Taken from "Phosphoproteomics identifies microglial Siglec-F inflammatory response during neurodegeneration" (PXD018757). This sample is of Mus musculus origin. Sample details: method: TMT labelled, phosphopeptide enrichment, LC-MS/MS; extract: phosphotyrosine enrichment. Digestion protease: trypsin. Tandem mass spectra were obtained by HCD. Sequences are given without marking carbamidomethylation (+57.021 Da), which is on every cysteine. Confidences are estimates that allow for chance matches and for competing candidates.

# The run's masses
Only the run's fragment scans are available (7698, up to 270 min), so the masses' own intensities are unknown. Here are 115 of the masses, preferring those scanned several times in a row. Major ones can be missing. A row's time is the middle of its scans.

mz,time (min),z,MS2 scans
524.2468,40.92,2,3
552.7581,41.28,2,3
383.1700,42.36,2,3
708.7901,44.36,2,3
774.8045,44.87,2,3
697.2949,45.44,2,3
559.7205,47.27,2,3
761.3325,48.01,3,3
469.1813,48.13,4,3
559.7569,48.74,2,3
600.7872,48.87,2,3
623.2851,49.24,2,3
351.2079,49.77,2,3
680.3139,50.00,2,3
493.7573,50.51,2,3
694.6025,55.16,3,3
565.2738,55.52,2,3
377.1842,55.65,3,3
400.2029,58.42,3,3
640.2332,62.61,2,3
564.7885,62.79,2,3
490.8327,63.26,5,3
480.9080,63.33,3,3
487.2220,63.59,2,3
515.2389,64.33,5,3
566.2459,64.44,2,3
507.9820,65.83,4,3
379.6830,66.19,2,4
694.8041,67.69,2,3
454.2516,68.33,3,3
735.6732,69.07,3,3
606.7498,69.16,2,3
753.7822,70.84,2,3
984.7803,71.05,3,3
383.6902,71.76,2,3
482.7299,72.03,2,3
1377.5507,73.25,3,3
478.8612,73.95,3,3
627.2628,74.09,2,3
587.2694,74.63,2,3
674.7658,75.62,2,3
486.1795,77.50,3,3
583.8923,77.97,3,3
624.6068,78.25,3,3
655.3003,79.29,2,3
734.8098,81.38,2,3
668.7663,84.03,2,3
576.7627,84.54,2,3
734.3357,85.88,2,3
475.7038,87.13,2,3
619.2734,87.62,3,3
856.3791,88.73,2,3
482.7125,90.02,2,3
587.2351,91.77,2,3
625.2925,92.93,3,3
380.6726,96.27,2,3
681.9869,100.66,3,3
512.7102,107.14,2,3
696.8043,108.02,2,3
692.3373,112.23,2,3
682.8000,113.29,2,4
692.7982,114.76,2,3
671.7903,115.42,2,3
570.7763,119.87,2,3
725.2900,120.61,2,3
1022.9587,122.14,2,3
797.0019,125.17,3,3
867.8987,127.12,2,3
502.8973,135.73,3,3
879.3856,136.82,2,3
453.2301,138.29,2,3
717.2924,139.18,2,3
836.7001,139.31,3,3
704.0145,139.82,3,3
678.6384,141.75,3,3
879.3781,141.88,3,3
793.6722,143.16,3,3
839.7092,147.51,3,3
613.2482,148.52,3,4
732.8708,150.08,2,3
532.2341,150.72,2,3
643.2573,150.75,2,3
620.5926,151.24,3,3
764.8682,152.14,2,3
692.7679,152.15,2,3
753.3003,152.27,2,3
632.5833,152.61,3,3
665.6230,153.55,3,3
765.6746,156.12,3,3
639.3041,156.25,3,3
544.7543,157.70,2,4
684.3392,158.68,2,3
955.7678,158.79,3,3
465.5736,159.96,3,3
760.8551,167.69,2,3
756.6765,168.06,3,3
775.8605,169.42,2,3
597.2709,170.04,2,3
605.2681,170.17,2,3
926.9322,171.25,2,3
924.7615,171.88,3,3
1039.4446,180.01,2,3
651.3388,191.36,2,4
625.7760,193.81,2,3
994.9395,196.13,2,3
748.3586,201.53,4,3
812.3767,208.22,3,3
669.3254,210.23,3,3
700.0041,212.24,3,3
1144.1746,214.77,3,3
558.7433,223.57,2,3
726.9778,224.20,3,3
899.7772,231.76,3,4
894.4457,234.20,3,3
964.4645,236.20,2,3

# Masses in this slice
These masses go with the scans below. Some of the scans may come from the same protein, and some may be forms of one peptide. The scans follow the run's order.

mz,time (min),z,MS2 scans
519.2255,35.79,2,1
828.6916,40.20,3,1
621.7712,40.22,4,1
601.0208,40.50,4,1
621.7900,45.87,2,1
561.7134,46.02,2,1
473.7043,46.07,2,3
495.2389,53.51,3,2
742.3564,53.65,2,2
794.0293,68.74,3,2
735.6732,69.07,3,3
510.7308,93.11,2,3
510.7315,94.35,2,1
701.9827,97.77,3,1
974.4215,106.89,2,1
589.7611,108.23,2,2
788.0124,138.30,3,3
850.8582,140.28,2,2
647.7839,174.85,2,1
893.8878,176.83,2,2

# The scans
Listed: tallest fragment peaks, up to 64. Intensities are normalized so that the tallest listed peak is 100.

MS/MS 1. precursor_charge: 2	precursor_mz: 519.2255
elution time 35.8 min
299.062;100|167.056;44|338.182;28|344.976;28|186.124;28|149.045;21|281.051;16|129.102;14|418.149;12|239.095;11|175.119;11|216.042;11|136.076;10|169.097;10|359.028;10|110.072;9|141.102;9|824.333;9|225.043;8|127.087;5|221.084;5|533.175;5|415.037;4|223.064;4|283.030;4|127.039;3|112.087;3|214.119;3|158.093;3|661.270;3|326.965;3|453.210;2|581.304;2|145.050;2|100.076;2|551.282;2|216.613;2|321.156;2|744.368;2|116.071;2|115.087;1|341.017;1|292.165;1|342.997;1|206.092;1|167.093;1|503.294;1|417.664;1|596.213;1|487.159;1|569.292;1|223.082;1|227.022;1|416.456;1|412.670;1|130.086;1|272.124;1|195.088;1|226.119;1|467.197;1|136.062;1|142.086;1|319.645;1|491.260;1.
Match: NVY(ph)KDYR
Certainty: very likely, 90%
Other possibilities: NVYKDY(ph)R (long shot, 5%)
Protein: Dynamin-1 (Dnm1, P39053) (or a close relative)
Peak labels for the first candidate: {"338.182": "y2", "186.124": "a2", "175.119": "y1", "216.042": "Y(ph) immonium", "136.076": "Y immonium", "824.333": "y5", "112.087": "R-NH3 immonium", "214.119": "b2", "158.093": "y1-NH3", "453.210": "y3", "581.304": "y4", "321.156": "y2-NH3", "487.159": "internal Y(ph)KD", "412.670": "y5++"}

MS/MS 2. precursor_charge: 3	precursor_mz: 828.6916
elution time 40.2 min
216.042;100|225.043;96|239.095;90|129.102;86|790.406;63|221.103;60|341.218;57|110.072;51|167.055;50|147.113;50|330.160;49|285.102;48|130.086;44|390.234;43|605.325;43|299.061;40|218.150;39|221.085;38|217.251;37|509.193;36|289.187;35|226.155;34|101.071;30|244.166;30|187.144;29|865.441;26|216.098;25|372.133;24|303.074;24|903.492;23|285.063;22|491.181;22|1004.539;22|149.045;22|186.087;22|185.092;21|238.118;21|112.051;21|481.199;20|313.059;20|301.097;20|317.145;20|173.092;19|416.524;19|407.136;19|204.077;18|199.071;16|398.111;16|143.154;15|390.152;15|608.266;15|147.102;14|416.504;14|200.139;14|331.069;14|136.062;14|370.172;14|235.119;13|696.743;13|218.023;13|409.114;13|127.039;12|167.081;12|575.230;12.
Match: M(ox)HSHPSASNNS(ph)YATLGQSQTAAK
Certainty: long shot, 35%
Other possibilities: M(ox)HSHPSASNNSY(ph)ATLGQSQTAAK (long shot, 35%); M(ox)HSHPSAS(ph)NNSYATLGQSQTAAK (long shot, 10%); M(ox)HSHPS(ph)ASNNSYATLGQSQTAAK (long shot, 10%)
Protein: Protein shisa-6 (Shisa6, Q3UH99)
Peak labels for the first candidate: {"129.102": "y1-H2O", "790.406": "y8", "221.103": "b2-CH4SO", "110.072": "H immonium", "147.113": "y1", "285.102": "b2", "130.086": "y1-NH3", "390.234": "y4", "605.325": "y6", "218.150": "y2", "509.193": "b4", "289.187": "y3", "101.071": "Q immonium", "372.133": "b3", "903.492": "y9", "491.181": "b4-H2O", "1004.539": "y10", "481.199": "a4", "317.145": "internal SQT", "200.139": "y2-H2O", "696.743": "b12-NH3++"}

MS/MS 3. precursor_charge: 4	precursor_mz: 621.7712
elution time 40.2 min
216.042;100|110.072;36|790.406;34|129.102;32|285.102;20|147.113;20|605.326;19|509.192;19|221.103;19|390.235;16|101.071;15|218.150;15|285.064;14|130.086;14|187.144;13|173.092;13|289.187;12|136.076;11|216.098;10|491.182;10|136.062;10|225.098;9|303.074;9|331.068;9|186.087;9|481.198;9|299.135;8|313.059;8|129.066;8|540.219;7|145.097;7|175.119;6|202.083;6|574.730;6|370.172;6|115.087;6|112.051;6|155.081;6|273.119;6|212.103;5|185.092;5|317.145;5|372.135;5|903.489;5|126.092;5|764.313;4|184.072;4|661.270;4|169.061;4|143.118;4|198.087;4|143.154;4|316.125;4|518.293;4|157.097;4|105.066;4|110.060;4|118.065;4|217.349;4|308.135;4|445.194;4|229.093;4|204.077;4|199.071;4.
Match: M(ox)HSHPSASNNS(ph)YATLGQSQTAAK
Certainty: likely, 70%
Other possibilities: M(ox)HSHPSASNNSY(ph)ATLGQSQTAAK (long shot, 10%); M(ox)HSHPSAS(ph)NNSYATLGQSQTAAK (long shot, 10%); M(ox)HSHPSASNNSYAT(ph)LGQSQTAAK (long shot, 5%)
Protein: Protein shisa-6 (Shisa6, Q3UH99)
Peak labels for the first candidate: {"110.072": "H immonium", "790.406": "y8", "129.102": "y1-H2O", "285.102": "b2", "147.113": "y1", "605.326": "y6", "509.192": "b4", "221.103": "b2-CH4SO", "390.235": "y4", "101.071": "Q immonium", "218.150": "y2", "130.086": "y1-NH3", "289.187": "y3", "136.076": "Y immonium", "491.182": "b4-H2O", "481.198": "a4", "299.135": "internal SQT-H2O", "540.219": "b10++", "145.097": "y3++", "574.730": "b11-H3PO4++", "273.119": "internal ASN", "317.145": "internal SQT", "372.135": "b3", "903.489": "y9", "764.313": "b7", "316.125": "internal SNN", "518.293": "y5", "308.135": "b3-CH4SO", "445.194": "b4-CH4SO"}

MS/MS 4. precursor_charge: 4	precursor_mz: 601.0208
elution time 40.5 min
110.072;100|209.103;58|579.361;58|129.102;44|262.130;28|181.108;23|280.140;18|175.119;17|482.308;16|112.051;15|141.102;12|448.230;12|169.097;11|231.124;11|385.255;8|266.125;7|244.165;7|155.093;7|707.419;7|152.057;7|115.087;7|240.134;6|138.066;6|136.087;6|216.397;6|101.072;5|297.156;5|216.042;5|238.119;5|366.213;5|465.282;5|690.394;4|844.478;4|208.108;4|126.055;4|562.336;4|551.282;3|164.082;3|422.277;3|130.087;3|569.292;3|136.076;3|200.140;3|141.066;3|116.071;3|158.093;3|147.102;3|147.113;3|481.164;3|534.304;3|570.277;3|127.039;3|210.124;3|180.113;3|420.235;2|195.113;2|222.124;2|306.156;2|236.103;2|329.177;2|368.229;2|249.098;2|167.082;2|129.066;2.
Match: no confident match

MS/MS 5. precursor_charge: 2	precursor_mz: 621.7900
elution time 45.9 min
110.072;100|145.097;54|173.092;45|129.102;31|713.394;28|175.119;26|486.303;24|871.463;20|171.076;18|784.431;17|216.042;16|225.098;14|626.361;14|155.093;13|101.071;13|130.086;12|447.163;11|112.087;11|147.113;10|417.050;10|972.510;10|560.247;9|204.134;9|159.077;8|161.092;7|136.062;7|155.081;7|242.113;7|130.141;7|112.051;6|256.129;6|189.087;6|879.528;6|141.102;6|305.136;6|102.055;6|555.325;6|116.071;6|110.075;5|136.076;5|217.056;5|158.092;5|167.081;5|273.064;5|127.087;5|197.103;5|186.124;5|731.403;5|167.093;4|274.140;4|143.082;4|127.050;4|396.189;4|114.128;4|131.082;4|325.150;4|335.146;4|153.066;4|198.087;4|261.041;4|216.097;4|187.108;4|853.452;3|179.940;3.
Match: TATSASAS(ph)PTLR
Certainty: near certain, 98%
Protein: Auxilin (Dnajc6, Q80TZ3)
Peak labels: {"145.097": "a2", "173.092": "b2", "713.394": "y7-H3PO4", "175.119": "y1", "486.303": "y4", "871.463": "y9-H3PO4", "784.431": "y8-H3PO4", "626.361": "y6-H3PO4", "112.087": "R-NH3 immonium", "972.510": "y10-H3PO4", "155.081": "b2-H2O", "256.129": "b3-H2O", "555.325": "y5-H3PO4", "158.092": "y1-NH3", "274.140": "b3"}

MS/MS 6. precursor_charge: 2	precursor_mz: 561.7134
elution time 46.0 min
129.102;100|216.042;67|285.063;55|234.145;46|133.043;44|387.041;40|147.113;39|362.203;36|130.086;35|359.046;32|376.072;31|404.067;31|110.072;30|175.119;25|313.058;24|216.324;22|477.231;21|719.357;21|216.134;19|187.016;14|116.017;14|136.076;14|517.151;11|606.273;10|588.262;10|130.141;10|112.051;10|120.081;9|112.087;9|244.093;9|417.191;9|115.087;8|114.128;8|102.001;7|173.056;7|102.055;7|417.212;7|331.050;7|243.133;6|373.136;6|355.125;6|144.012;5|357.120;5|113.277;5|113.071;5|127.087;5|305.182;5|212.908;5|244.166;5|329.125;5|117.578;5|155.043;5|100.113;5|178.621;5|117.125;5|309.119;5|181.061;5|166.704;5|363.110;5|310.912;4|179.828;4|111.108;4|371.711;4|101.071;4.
Match: CY(ph)LEDGASK
Certainty: near certain, 99%
Protein: Neuronal growth regulator 1 (Negr1, Q80Z24)
Peak labels: {"129.102": "y1-H2O", "216.042": "Y(ph) immonium", "234.145": "y2", "133.043": "a1", "147.113": "y1", "362.203": "y4", "130.086": "y1-NH3", "376.072": "a2", "404.067": "b2", "477.231": "y5", "719.357": "y7", "216.134": "y2-H2O", "136.076": "Y immonium", "517.151": "b3", "606.273": "y6", "588.262": "y6-H2O", "244.093": "internal DGA", "102.055": "E immonium", "373.136": "internal EDGA", "305.182": "y3"}

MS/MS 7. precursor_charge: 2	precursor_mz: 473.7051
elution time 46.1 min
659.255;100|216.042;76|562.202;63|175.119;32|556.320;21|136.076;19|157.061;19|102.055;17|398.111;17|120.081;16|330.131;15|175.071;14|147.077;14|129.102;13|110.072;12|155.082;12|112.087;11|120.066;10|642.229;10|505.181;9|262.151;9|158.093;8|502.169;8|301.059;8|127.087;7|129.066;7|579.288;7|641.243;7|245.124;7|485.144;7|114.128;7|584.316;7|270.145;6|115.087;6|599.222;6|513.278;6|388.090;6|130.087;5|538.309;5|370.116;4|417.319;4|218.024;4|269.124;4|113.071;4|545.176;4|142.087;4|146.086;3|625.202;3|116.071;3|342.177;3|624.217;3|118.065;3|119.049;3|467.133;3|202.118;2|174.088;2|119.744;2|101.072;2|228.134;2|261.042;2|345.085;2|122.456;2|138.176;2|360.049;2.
Match: SSIPGY(ph)SR
Certainty: near certain, 99%
Protein: Disks large-associated protein 3 (Dlgap3, Q6PFD5) (or a close relative)
Peak labels: {"659.255": "y5", "216.042": "Y(ph) immonium", "562.202": "y4", "175.119": "y1", "136.076": "Y immonium", "157.061": "b2-H2O", "398.111": "internal PGY(ph)", "330.131": "y5++", "175.071": "b2", "147.077": "a2", "155.082": "internal PG", "112.087": "R-NH3 immonium", "642.229": "y5-NH3", "505.181": "y3", "262.151": "y2", "158.093": "y1-NH3", "301.059": "internal GY(ph)", "127.087": "internal PG-CO", "641.243": "y5-H2O", "245.124": "y2-NH3", "485.144": "internal PGY(ph)S", "270.145": "b3-H2O", "388.090": "internal GY(ph)S", "545.176": "y4-NH3"}

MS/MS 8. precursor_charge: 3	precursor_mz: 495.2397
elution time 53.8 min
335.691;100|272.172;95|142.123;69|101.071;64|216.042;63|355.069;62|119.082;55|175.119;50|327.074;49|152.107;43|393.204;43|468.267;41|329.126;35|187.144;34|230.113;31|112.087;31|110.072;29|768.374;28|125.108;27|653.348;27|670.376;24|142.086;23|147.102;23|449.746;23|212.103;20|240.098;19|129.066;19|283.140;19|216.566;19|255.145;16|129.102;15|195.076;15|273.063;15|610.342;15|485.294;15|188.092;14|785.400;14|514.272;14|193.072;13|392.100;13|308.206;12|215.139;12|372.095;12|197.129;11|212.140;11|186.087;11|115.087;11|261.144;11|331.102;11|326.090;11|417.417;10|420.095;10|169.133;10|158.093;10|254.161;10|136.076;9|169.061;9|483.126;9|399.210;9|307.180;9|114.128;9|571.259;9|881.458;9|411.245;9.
Match: LTQY(ph)IDGQGRPR
Certainty: very likely, 95%
Other possibilities: LT(ph)QYIDGQGRPR (long shot, 5%)
Protein: Calcium/calmodulin-dependent protein kinase type II subunit beta (Camk2b, P28652) (or a close relative)
Peak labels for the first candidate: {"335.691": "y6++", "272.172": "y2", "101.071": "Q immonium", "216.042": "Y(ph) immonium", "175.119": "y1", "393.204": "y7++", "468.267": "y4-NH3", "187.144": "a2", "112.087": "R-NH3 immonium", "768.374": "y7-NH3", "653.348": "y6-NH3", "670.376": "y6", "449.746": "y8++", "255.145": "y2-NH3", "485.294": "y4", "785.400": "y7", "215.139": "b2", "197.129": "b2-H2O", "158.093": "y1-NH3", "254.161": "y2-H2O", "136.076": "Y immonium", "399.210": "internal GQGR", "307.180": "y5++", "571.259": "y9++", "881.458": "y8-NH3", "411.245": "y3-NH3"}

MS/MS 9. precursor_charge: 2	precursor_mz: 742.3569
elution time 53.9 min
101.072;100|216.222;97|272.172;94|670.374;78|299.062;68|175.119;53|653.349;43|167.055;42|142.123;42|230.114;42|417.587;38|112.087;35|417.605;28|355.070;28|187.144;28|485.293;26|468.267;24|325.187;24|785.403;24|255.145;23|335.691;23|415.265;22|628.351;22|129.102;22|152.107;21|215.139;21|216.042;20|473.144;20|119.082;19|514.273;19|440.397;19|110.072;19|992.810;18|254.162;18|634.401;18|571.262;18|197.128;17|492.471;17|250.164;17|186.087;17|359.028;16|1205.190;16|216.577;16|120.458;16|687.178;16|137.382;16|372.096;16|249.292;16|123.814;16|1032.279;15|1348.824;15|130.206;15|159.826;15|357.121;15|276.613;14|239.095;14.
The same neutral mass as scan 8, at another charge and at about the same time. Shared peaks include that scan's b2, y1, y2, y4, y6, y6++, y7 and y9++.
Match: LTQY(ph)IDGQGRPR
Certainty: very likely, 95%
Protein: Calcium/calmodulin-dependent protein kinase type II subunit beta (Camk2b, P28652) (or a close relative)
Peak labels: {"101.072": "Q immonium", "272.172": "y2", "670.374": "y6", "175.119": "y1", "653.349": "y6-NH3", "112.087": "R-NH3 immonium", "187.144": "a2", "485.293": "y4", "468.267": "y4-NH3", "325.187": "b3-H2O", "785.403": "y7", "255.145": "y2-NH3", "335.691": "y6++", "215.139": "b2", "216.042": "Y(ph) immonium", "473.144": "internal TQY(ph)", "254.162": "y2-H2O", "571.262": "y9++", "197.128": "b2-H2O"}

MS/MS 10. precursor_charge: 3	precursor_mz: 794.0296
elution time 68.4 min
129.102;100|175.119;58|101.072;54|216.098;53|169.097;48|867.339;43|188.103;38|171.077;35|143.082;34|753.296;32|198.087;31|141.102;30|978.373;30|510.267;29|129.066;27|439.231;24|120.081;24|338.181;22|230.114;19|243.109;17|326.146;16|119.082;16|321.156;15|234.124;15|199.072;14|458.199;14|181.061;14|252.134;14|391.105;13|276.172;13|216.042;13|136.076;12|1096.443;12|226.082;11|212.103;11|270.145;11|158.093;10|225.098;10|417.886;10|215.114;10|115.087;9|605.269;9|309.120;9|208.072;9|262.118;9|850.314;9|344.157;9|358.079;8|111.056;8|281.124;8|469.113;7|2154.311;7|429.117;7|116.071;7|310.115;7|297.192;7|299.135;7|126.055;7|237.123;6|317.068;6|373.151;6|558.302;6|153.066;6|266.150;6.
Match: NTQNFKPAPATNTQNY(ph)ATYR
Certainty: near certain, 99%
Protein: Glutamate receptor 3 (Gria3, Q9Z2W9)
Peak labels: {"175.119": "y1", "101.072": "Q immonium", "216.098": "b2", "169.097": "internal PA", "867.339": "y6", "188.103": "a2", "753.296": "y5", "198.087": "b2-H2O", "141.102": "internal PA-CO", "978.373": "y7-NH3", "510.267": "y4", "439.231": "y3", "120.081": "F immonium", "338.181": "y2", "230.114": "internal TQ", "243.109": "internal QN", "326.146": "b3-H2O", "321.156": "y2-NH3", "234.124": "internal NF-CO", "199.072": "b2-NH3", "458.199": "b4", "252.134": "internal PAT-H2O", "276.172": "internal FK", "216.042": "Y(ph) immonium", "136.076": "Y immonium", "1096.443": "y8", "212.103": "internal TQ-H2O", "270.145": "internal PAT", "158.093": "y1-NH3", "215.114": "internal QN-CO", "605.269": "b5", "262.118": "internal NF", "850.314": "y6-NH3", "344.157": "b3", "358.079": "internal NY(ph)", "429.117": "internal NY(ph)A", "297.192": "internal KPA", "266.150": "internal PAP"}

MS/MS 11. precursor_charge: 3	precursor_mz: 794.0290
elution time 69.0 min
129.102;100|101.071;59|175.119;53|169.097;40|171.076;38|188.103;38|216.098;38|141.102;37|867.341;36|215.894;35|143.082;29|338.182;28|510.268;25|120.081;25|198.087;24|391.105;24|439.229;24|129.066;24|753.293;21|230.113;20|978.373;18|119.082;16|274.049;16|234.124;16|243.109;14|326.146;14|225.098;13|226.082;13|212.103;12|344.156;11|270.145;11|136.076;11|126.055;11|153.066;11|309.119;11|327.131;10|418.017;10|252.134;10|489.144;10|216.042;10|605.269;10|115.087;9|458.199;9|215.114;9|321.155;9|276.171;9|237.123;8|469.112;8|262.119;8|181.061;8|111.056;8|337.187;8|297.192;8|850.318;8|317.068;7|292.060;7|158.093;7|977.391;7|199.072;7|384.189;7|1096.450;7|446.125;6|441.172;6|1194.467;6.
Same precursor as scan 10. The peaks in common include scan 10's b5, y1, y2, y3, y4, y5, y6 and y8.
Match: NTQNFKPAPATNTQNY(ph)ATYR
Certainty: near certain, 99%
Protein: Glutamate receptor 3 (Gria3, Q9Z2W9)
Peak labels: {"101.071": "Q immonium", "175.119": "y1", "188.103": "a2", "216.098": "b2", "867.341": "y6", "338.182": "y2", "510.268": "y4", "120.081": "F immonium", "198.087": "b2-H2O", "439.229": "y3", "753.293": "y5", "978.373": "y7-NH3", "326.146": "b3-H2O", "344.156": "b3", "270.145": "internal PAT", "136.076": "Y immonium", "327.131": "b3-NH3", "252.134": "internal PAT-H2O", "216.042": "Y(ph) immonium", "605.269": "b5", "458.199": "b4", "321.155": "y2-NH3", "337.187": "internal PAPA", "297.192": "internal KPA", "850.318": "y6-NH3", "158.093": "y1-NH3", "977.391": "y7-H2O", "199.072": "b2-NH3", "384.189": "internal PATN", "1096.450": "y8", "441.172": "b4-NH3"}

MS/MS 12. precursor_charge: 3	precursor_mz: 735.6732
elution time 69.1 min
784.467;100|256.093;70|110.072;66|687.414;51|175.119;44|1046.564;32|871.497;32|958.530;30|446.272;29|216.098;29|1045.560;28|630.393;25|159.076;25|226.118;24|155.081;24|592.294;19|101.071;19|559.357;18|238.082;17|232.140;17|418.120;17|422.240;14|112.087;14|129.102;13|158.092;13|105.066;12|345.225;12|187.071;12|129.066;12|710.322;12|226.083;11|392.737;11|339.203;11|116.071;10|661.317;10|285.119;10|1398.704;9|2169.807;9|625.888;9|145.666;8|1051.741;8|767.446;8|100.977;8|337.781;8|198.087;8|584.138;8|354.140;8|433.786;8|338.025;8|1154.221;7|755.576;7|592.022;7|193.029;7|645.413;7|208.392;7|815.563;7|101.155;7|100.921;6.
Match: DAS(ph)PGRGSHSQSSSPGALTLGR
Certainty: very likely, 85%
Other possibilities: DASPGRGS(ph)HSQSSSPGALTLGR (long shot, 10%)
Protein: Synapsin-1 (Syn1, O88935)
Peak labels for the first candidate: {"784.467": "y8", "256.093": "b3-H3PO4", "110.072": "H immonium", "687.414": "y7", "175.119": "y1", "1046.564": "y11 iso1", "871.497": "y9", "958.530": "y10", "446.272": "y4", "216.098": "internal SQ", "1045.560": "y11", "630.393": "y6", "159.076": "a2", "226.118": "internal PGA", "155.081": "internal PG", "592.294": "internal PGRGSH", "101.071": "Q immonium", "559.357": "y5", "232.140": "y2", "112.087": "R-NH3 immonium", "158.092": "y1-NH3", "345.225": "y3", "187.071": "b2", "129.066": "internal GA", "710.322": "b8-H3PO4", "392.737": "y8++", "339.203": "internal PGAL", "767.446": "y8-NH3", "198.087": "internal SQ-H2O"}

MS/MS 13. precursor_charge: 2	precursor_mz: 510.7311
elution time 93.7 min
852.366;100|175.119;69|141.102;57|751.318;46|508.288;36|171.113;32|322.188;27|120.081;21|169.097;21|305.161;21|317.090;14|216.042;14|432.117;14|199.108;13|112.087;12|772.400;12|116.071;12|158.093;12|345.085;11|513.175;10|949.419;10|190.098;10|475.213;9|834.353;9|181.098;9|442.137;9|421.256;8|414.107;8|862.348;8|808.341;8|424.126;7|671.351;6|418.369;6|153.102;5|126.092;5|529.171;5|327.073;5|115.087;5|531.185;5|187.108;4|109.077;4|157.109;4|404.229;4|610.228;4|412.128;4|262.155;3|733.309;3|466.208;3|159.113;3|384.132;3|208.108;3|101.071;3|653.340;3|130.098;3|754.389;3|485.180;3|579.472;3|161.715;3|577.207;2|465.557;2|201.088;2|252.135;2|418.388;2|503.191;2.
Match: APTY(ph)SVFR
Certainty: near certain, 98%
Protein: Disks large-associated protein 3 (Dlgap3, Q6PFD5)
Peak labels: {"852.366": "y6", "175.119": "y1", "141.102": "a2", "751.318": "y5", "508.288": "y4", "171.113": "internal PT-CO", "322.188": "y2", "120.081": "F immonium", "169.097": "b2", "305.161": "y2-NH3", "317.090": "internal TY(ph)-CO", "216.042": "Y(ph) immonium", "432.117": "internal TY(ph)S", "199.108": "internal PT", "112.087": "R-NH3 immonium", "158.093": "y1-NH3", "345.085": "internal TY(ph)", "513.175": "b4", "949.419": "y7", "475.213": "y7++", "834.353": "y6-H2O", "181.098": "internal PT-H2O", "442.137": "internal PTY(ph)", "421.256": "y3", "414.107": "internal TY(ph)S-H2O", "424.126": "internal PTY(ph)-H2O", "529.171": "internal PTY(ph)S", "327.073": "internal TY(ph)-H2O", "531.185": "internal TY(ph)SV", "187.108": "internal SV", "157.109": "y1-H2O", "404.229": "y3-NH3", "733.309": "y5-H2O", "466.208": "y7-H2O++", "159.113": "internal SV-CO", "485.180": "a4", "577.207": "internal Y(ph)SVF", "252.135": "b3-H2O"}

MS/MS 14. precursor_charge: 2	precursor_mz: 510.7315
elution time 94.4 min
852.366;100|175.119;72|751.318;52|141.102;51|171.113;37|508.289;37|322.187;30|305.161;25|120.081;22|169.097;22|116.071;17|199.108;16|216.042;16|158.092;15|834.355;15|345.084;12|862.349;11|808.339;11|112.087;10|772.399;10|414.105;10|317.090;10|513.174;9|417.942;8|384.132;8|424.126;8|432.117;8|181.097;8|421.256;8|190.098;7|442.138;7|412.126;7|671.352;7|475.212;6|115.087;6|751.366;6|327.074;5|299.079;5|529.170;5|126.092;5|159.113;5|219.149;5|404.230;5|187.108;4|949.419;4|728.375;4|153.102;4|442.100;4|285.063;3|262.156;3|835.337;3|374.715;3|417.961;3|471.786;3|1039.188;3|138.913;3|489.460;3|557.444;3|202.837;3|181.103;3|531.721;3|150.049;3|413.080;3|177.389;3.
The same precursor as scan 13. Shared peaks include that scan's y1, y2, y3, y4, y5, y6, y7 and y7++.
Match: APTY(ph)SVFR
Certainty: near certain, 99%
Protein: Disks large-associated protein 3 (Dlgap3, Q6PFD5)
Peak labels: {"852.366": "y6", "175.119": "y1", "751.318": "y5", "141.102": "a2", "171.113": "internal PT-CO", "508.289": "y4", "322.187": "y2", "305.161": "y2-NH3", "120.081": "F immonium", "169.097": "b2", "199.108": "internal PT", "216.042": "Y(ph) immonium", "158.092": "y1-NH3", "834.355": "y6-H2O", "345.084": "internal TY(ph)", "112.087": "R-NH3 immonium", "414.105": "internal TY(ph)S-H2O", "317.090": "internal TY(ph)-CO", "513.174": "b4", "424.126": "internal PTY(ph)-H2O", "432.117": "internal TY(ph)S", "181.097": "internal PT-H2O", "421.256": "y3", "442.138": "internal PTY(ph)", "475.212": "y7++", "327.074": "internal TY(ph)-H2O", "529.170": "internal PTY(ph)S", "159.113": "internal SV-CO", "404.230": "y3-NH3", "187.108": "internal SV", "949.419": "y7", "835.337": "y6-NH3"}

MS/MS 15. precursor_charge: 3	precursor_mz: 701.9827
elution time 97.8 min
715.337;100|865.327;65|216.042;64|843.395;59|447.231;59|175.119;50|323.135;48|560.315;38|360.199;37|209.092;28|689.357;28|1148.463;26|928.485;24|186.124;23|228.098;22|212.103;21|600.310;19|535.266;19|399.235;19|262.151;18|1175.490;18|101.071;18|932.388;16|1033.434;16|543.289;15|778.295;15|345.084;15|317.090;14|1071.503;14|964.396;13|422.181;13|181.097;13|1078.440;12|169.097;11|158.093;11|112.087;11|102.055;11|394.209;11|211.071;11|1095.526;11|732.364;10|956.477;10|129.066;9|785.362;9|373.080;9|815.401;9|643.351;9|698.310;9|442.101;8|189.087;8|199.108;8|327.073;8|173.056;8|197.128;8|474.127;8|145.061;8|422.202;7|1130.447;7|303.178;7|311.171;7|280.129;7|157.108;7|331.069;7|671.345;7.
Match: RIEGSGDQIDTY(ph)ELSGGAR
Certainty: near certain, 99%
Protein: Dynamin-1 (Dnm1, P39053)
Peak labels: {"715.337": "b7", "216.042": "Y(ph) immonium", "843.395": "b8", "447.231": "y5", "175.119": "y1", "560.315": "y6", "360.199": "y4", "689.357": "y7", "1148.463": "y10", "928.485": "a9", "600.310": "b6", "399.235": "b3", "101.071": "Q immonium", "932.388": "y8", "1033.434": "y9", "543.289": "b5", "345.084": "internal TY(ph)", "317.090": "internal TY(ph)-CO", "1071.503": "b10", "158.093": "y1-NH3", "112.087": "R-NH3 immonium", "102.055": "E immonium", "956.477": "b9", "129.066": "internal GA", "373.080": "internal Y(ph)E", "815.401": "a8", "698.310": "b7-NH3", "327.073": "internal TY(ph)-H2O", "173.056": "internal GD", "474.127": "internal TY(ph)E", "145.061": "internal GS", "422.202": "b8++", "1130.447": "y10-H2O", "303.178": "y3", "157.108": "y1-H2O", "671.345": "y7-H2O"}

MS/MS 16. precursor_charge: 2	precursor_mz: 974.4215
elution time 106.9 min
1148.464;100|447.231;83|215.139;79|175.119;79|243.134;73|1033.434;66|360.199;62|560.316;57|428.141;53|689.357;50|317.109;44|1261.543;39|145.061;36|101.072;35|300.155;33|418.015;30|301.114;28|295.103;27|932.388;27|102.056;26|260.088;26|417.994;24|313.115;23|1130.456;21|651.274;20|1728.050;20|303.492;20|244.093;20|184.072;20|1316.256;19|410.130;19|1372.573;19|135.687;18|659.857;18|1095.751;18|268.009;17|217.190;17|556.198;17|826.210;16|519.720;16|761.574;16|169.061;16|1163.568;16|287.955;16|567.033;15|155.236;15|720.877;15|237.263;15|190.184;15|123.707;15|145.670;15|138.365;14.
Against scan 15, this peptide measures about 156.10 Da lighter. Shared peaks include that scan's y1, y4, y5, y6, y7, y8, y9 and y10. Moved by the same mass: that scan's b3 to 243.134 (b2 here).
Match: IEGSGDQIDTY(ph)ELSGGAR
Certainty: near certain, 99%
Protein: Dynamin-1 (Dnm1, P39053)
Peak labels: {"1148.464": "y10", "447.231": "y5", "215.139": "a2", "175.119": "y1", "243.134": "b2", "1033.434": "y9", "360.199": "y4", "560.316": "y6", "689.357": "y7", "317.109": "internal GSGD", "1261.543": "y11", "145.061": "internal GS", "101.072": "Q immonium", "300.155": "b3", "301.114": "internal GDQ", "932.388": "y8", "102.056": "E immonium", "260.088": "internal SGD", "1130.456": "y10-H2O", "244.093": "internal DQ", "1372.573": "y12-NH3"}

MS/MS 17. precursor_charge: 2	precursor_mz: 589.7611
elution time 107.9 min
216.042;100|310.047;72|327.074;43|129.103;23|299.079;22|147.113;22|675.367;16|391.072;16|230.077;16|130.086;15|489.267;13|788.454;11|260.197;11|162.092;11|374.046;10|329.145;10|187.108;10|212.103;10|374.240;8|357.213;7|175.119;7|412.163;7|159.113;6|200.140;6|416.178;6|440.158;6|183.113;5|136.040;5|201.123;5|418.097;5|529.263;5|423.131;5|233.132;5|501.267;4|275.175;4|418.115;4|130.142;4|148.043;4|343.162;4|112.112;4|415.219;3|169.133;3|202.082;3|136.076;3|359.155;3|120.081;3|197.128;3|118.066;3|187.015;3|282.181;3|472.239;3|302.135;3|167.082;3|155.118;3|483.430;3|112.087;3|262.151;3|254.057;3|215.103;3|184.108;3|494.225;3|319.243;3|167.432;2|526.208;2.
Match: Y(ph)M(ox)LSVDNLK
Certainty: near certain, 99%
Protein: Dynamin-1 (Dnm1, P39053)
Peak labels: {"216.042": "a1", "327.074": "b2-CH4SO", "129.103": "y1-H2O", "147.113": "y1", "675.367": "y6", "391.072": "b2", "130.086": "y1-NH3", "489.267": "y4", "788.454": "y7", "260.197": "y2", "329.145": "internal VDN", "374.240": "y3", "357.213": "y3-NH3", "416.178": "internal SVDN", "440.158": "b3-CH4SO", "343.162": "internal DNL", "415.219": "internal LSVD", "136.076": "Y immonium", "472.239": "y4-NH3", "302.135": "internal SVD"}

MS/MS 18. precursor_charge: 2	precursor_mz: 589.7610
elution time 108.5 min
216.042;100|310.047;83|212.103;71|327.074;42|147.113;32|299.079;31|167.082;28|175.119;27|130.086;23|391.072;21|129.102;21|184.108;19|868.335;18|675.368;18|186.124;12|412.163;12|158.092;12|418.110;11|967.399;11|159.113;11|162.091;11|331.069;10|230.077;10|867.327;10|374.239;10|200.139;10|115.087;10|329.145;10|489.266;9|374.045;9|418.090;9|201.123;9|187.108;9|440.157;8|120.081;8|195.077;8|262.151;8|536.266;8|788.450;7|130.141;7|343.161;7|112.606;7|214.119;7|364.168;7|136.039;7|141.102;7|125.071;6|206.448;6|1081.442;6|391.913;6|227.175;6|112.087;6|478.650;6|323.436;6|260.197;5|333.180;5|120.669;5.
Same precursor as scan 17. Recurring here: scan 17's b2, y1, y2, y3, y4, y6 and y7.
Match: Y(ph)M(ox)LSVDNLK
Certainty: near certain, 99%
Protein: Dynamin-1 (Dnm1, P39053)
Peak labels: {"216.042": "a1", "327.074": "b2-CH4SO", "147.113": "y1", "130.086": "y1-NH3", "391.072": "b2", "129.102": "y1-H2O", "675.368": "y6", "374.239": "y3", "329.145": "internal VDN", "489.266": "y4", "440.157": "b3-CH4SO", "788.450": "y7", "343.161": "internal DNL", "260.197": "y2"}

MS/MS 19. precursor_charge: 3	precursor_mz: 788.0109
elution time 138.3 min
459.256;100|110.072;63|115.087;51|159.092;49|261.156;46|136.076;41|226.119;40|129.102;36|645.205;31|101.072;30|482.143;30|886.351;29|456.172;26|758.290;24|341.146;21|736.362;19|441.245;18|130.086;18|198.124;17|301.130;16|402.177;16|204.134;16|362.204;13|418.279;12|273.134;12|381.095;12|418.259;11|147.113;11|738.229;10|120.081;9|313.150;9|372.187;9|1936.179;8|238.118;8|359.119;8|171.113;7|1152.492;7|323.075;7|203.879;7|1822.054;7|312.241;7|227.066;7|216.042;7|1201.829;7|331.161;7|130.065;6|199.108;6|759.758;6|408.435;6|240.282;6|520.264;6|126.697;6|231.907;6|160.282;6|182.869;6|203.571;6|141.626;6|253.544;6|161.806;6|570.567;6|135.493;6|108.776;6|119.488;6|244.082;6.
Match: TYHY(ph)LQVPQDDWGGYPTGGK
Certainty: toss-up, 50%
Other possibilities: TY(ph)HYLQVPQDDWGGYPTGGK (toss-up, 45%)
Protein: Disks large-associated protein 3 (Dlgap3, Q6PFD5)
Peak labels for the first candidate: {"459.256": "y5", "110.072": "H immonium", "159.092": "W immonium", "261.156": "y3", "136.076": "Y immonium", "226.119": "internal PQ", "129.102": "y1-H2O", "645.205": "b4", "101.072": "Q immonium", "886.351": "b6", "456.172": "internal PQDD", "758.290": "b5", "341.146": "internal PQD", "736.362": "y8", "441.245": "y5-H2O", "130.086": "y1-NH3", "198.124": "internal PQ-CO", "301.130": "internal YH", "402.177": "b3", "204.134": "y2", "362.204": "y4", "273.134": "internal YH-CO", "381.095": "internal HY(ph)", "147.113": "y1", "313.150": "internal PTGG", "359.119": "internal QDD", "171.113": "internal PT-CO", "1152.492": "y11", "216.042": "Y(ph) immonium", "199.108": "internal PT"}

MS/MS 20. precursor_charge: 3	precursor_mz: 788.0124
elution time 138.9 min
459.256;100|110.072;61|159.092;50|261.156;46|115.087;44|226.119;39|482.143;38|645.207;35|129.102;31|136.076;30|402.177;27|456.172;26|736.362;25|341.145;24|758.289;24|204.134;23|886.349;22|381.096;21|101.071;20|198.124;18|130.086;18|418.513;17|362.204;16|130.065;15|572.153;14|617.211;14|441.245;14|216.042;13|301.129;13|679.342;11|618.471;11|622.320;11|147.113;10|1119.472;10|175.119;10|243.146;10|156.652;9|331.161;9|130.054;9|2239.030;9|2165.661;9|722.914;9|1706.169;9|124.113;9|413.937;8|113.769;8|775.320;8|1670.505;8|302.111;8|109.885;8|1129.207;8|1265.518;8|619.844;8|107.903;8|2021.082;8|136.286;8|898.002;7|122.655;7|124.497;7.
Match: TY(ph)HYLQVPQDDWGGYPTGGK
Certainty: toss-up, 60%
Other possibilities: TYHY(ph)LQVPQDDWGGYPTGGK (toss-up, 40%)
Protein: Disks large-associated protein 3 (Dlgap3, Q6PFD5)
Peak labels for the first candidate: {"459.256": "y5", "110.072": "H immonium", "159.092": "W immonium", "261.156": "y3", "226.119": "internal PQ", "482.143": "b3", "645.207": "b4", "129.102": "y1-H2O", "136.076": "Y immonium", "456.172": "internal PQDD", "736.362": "y8", "341.145": "internal PQD", "758.289": "b5", "204.134": "y2", "886.349": "b6", "381.096": "internal Y(ph)H", "101.071": "Q immonium", "198.124": "internal PQ-CO", "130.086": "y1-NH3", "362.204": "y4", "617.211": "a4", "441.245": "y5-H2O", "216.042": "Y(ph) immonium", "301.129": "internal HY", "679.342": "y7", "622.320": "y6", "147.113": "y1", "243.146": "y3-H2O", "302.111": "internal DW"}

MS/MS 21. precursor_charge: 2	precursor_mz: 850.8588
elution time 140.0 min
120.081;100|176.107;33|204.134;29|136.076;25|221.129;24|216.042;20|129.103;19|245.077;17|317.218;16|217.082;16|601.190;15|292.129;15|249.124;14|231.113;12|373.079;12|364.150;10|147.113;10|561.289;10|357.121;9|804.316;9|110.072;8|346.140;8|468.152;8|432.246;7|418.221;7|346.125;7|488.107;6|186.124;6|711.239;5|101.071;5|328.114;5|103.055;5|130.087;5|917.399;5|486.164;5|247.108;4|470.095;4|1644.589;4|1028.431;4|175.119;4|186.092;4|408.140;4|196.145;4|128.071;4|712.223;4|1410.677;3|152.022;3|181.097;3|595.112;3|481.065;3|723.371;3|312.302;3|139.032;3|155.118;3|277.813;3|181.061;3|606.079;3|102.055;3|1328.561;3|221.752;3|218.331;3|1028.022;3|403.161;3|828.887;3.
Match: FTDEYQLY(ph)EDIGK
Certainty: near certain, 99%
Protein: Calcium/calmodulin-dependent protein kinase type II subunit beta (Camk2b, P28652)
Peak labels: {"120.081": "F immonium", "204.134": "y2", "136.076": "Y immonium", "221.129": "a2", "216.042": "Y(ph) immonium", "129.103": "y1-H2O", "245.077": "internal DE", "317.218": "y3", "217.082": "internal TD", "601.190": "internal LY(ph)ED", "292.129": "internal YQ", "249.124": "b2", "231.113": "b2-H2O", "373.079": "internal Y(ph)E", "364.150": "b3", "147.113": "y1", "561.289": "y5", "357.121": "internal LY(ph)", "804.316": "y6", "346.140": "b3-H2O", "468.152": "internal LY(ph)E-H2O", "432.246": "y4", "346.125": "internal TDE", "488.107": "internal Y(ph)ED", "186.124": "y2-H2O", "101.071": "Q immonium", "328.114": "internal TDE-H2O", "130.087": "y1-NH3", "917.399": "y7", "486.164": "internal LY(ph)E", "470.095": "internal Y(ph)ED-H2O", "1028.431": "y8-NH3", "408.140": "internal DEY", "102.055": "E immonium"}

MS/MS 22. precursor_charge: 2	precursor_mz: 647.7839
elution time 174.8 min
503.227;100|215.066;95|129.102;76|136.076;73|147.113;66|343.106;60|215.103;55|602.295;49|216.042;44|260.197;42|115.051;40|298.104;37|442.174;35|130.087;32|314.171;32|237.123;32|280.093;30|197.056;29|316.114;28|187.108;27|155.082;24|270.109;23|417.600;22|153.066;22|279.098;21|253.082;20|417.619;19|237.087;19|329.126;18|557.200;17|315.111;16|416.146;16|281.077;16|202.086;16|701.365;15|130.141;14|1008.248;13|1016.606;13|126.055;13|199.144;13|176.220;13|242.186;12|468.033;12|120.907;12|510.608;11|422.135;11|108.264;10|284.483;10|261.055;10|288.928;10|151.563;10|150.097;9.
Match: no peptide assigned

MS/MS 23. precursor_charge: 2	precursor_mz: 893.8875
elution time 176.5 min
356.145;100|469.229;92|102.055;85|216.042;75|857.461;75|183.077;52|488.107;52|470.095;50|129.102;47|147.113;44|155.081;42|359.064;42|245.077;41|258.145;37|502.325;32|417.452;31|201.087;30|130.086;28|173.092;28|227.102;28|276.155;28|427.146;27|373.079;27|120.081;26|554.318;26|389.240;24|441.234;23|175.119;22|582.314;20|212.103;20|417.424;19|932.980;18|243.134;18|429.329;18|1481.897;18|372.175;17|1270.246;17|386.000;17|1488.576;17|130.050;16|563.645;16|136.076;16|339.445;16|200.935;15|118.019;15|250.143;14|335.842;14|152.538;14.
Match: EAEDY(ph)ELPEEILEK
Certainty: very likely, 90%
Protein: Disks large-associated protein 3 (Dlgap3, Q6PFD5)
Peak labels: {"356.145": "internal PEE", "469.229": "internal ELPE", "102.055": "a1", "216.042": "Y(ph) immonium", "857.461": "y7", "183.077": "b2-H2O", "488.107": "internal EDY(ph)", "470.095": "internal EDY(ph)-H2O", "129.102": "y1-H2O", "147.113": "y1", "258.145": "y2-H2O", "502.325": "y4", "201.087": "b2", "130.086": "y1-NH3", "173.092": "a2", "276.155": "y2", "427.146": "b4-H2O", "389.240": "y3", "582.314": "internal PEEIL", "372.175": "internal EEI", "136.076": "Y immonium"}

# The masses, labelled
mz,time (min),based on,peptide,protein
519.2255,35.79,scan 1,NVY(ph)KDYR (site uncertain),Dnm1 (or a close relative)
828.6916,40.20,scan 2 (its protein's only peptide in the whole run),M(ox)HSHPSASNNS(ph)YATLGQSQTAAK (site uncertain),Shisa6 (rests on one peptide)
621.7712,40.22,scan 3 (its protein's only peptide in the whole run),M(ox)HSHPSASNNS(ph)YATLGQSQTAAK (site uncertain),Shisa6 (rests on one peptide)
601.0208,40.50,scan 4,unknown,-
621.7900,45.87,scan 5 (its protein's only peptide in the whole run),TATSASAS(ph)PTLR,Dnajc6 (rests on one peptide)
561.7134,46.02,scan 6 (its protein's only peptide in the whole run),CY(ph)LEDGASK,Negr1 (rests on one peptide)
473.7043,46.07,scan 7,SSIPGY(ph)SR,Dlgap3 (or a close relative)
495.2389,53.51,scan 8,LTQY(ph)IDGQGRPR (site uncertain),Camk2b (or a close relative)
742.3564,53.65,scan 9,LTQY(ph)IDGQGRPR,Camk2b (or a close relative)
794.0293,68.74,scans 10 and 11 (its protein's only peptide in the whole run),NTQNFKPAPATNTQNY(ph)ATYR,Gria3 (rests on one peptide)
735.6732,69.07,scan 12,DAS(ph)PGRGSHSQSSSPGALTLGR (site uncertain),Syn1
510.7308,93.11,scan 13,APTY(ph)SVFR,Dlgap3
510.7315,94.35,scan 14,APTY(ph)SVFR,Dlgap3
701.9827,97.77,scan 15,RIEGSGDQIDTY(ph)ELSGGAR,Dnm1
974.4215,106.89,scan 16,IEGSGDQIDTY(ph)ELSGGAR,Dnm1
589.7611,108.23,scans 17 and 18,Y(ph)M(ox)LSVDNLK,Dnm1
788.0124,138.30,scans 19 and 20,TY(ph)HYLQVPQDDWGGYPTGGK (site uncertain),Dlgap3
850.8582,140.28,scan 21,FTDEYQLY(ph)EDIGK,Camk2b
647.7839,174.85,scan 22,unknown,-
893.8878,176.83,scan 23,EAEDY(ph)ELPEEILEK,Dlgap3

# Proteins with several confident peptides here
- Scans 1, 15, 16, 17 and 18: 4 peptides of Dynamin-1 (Dnm1, P39053). These scans cover residues 343-361, 563-571 and 595-601 of its 867 residues. 1 of the peptides could also come from a close relative.
- Scans 7, 13, 14, 19, 20 and 23: 4 peptides of Disks large-associated protein 3 (Dlgap3, Q6PFD5). These scans cover residues 362-381, 447-454, 720-727 and 817-830 of its 977 residues. 1 of the peptides could also come from a close relative.
- Scans 8, 9 and 21: 2 peptides of Calcium/calmodulin-dependent protein kinase type II subunit beta (Camk2b, P28652). These scans cover residues 10-22 and 498-509 of its 542 residues. 1 of the peptides could also come from a close relative.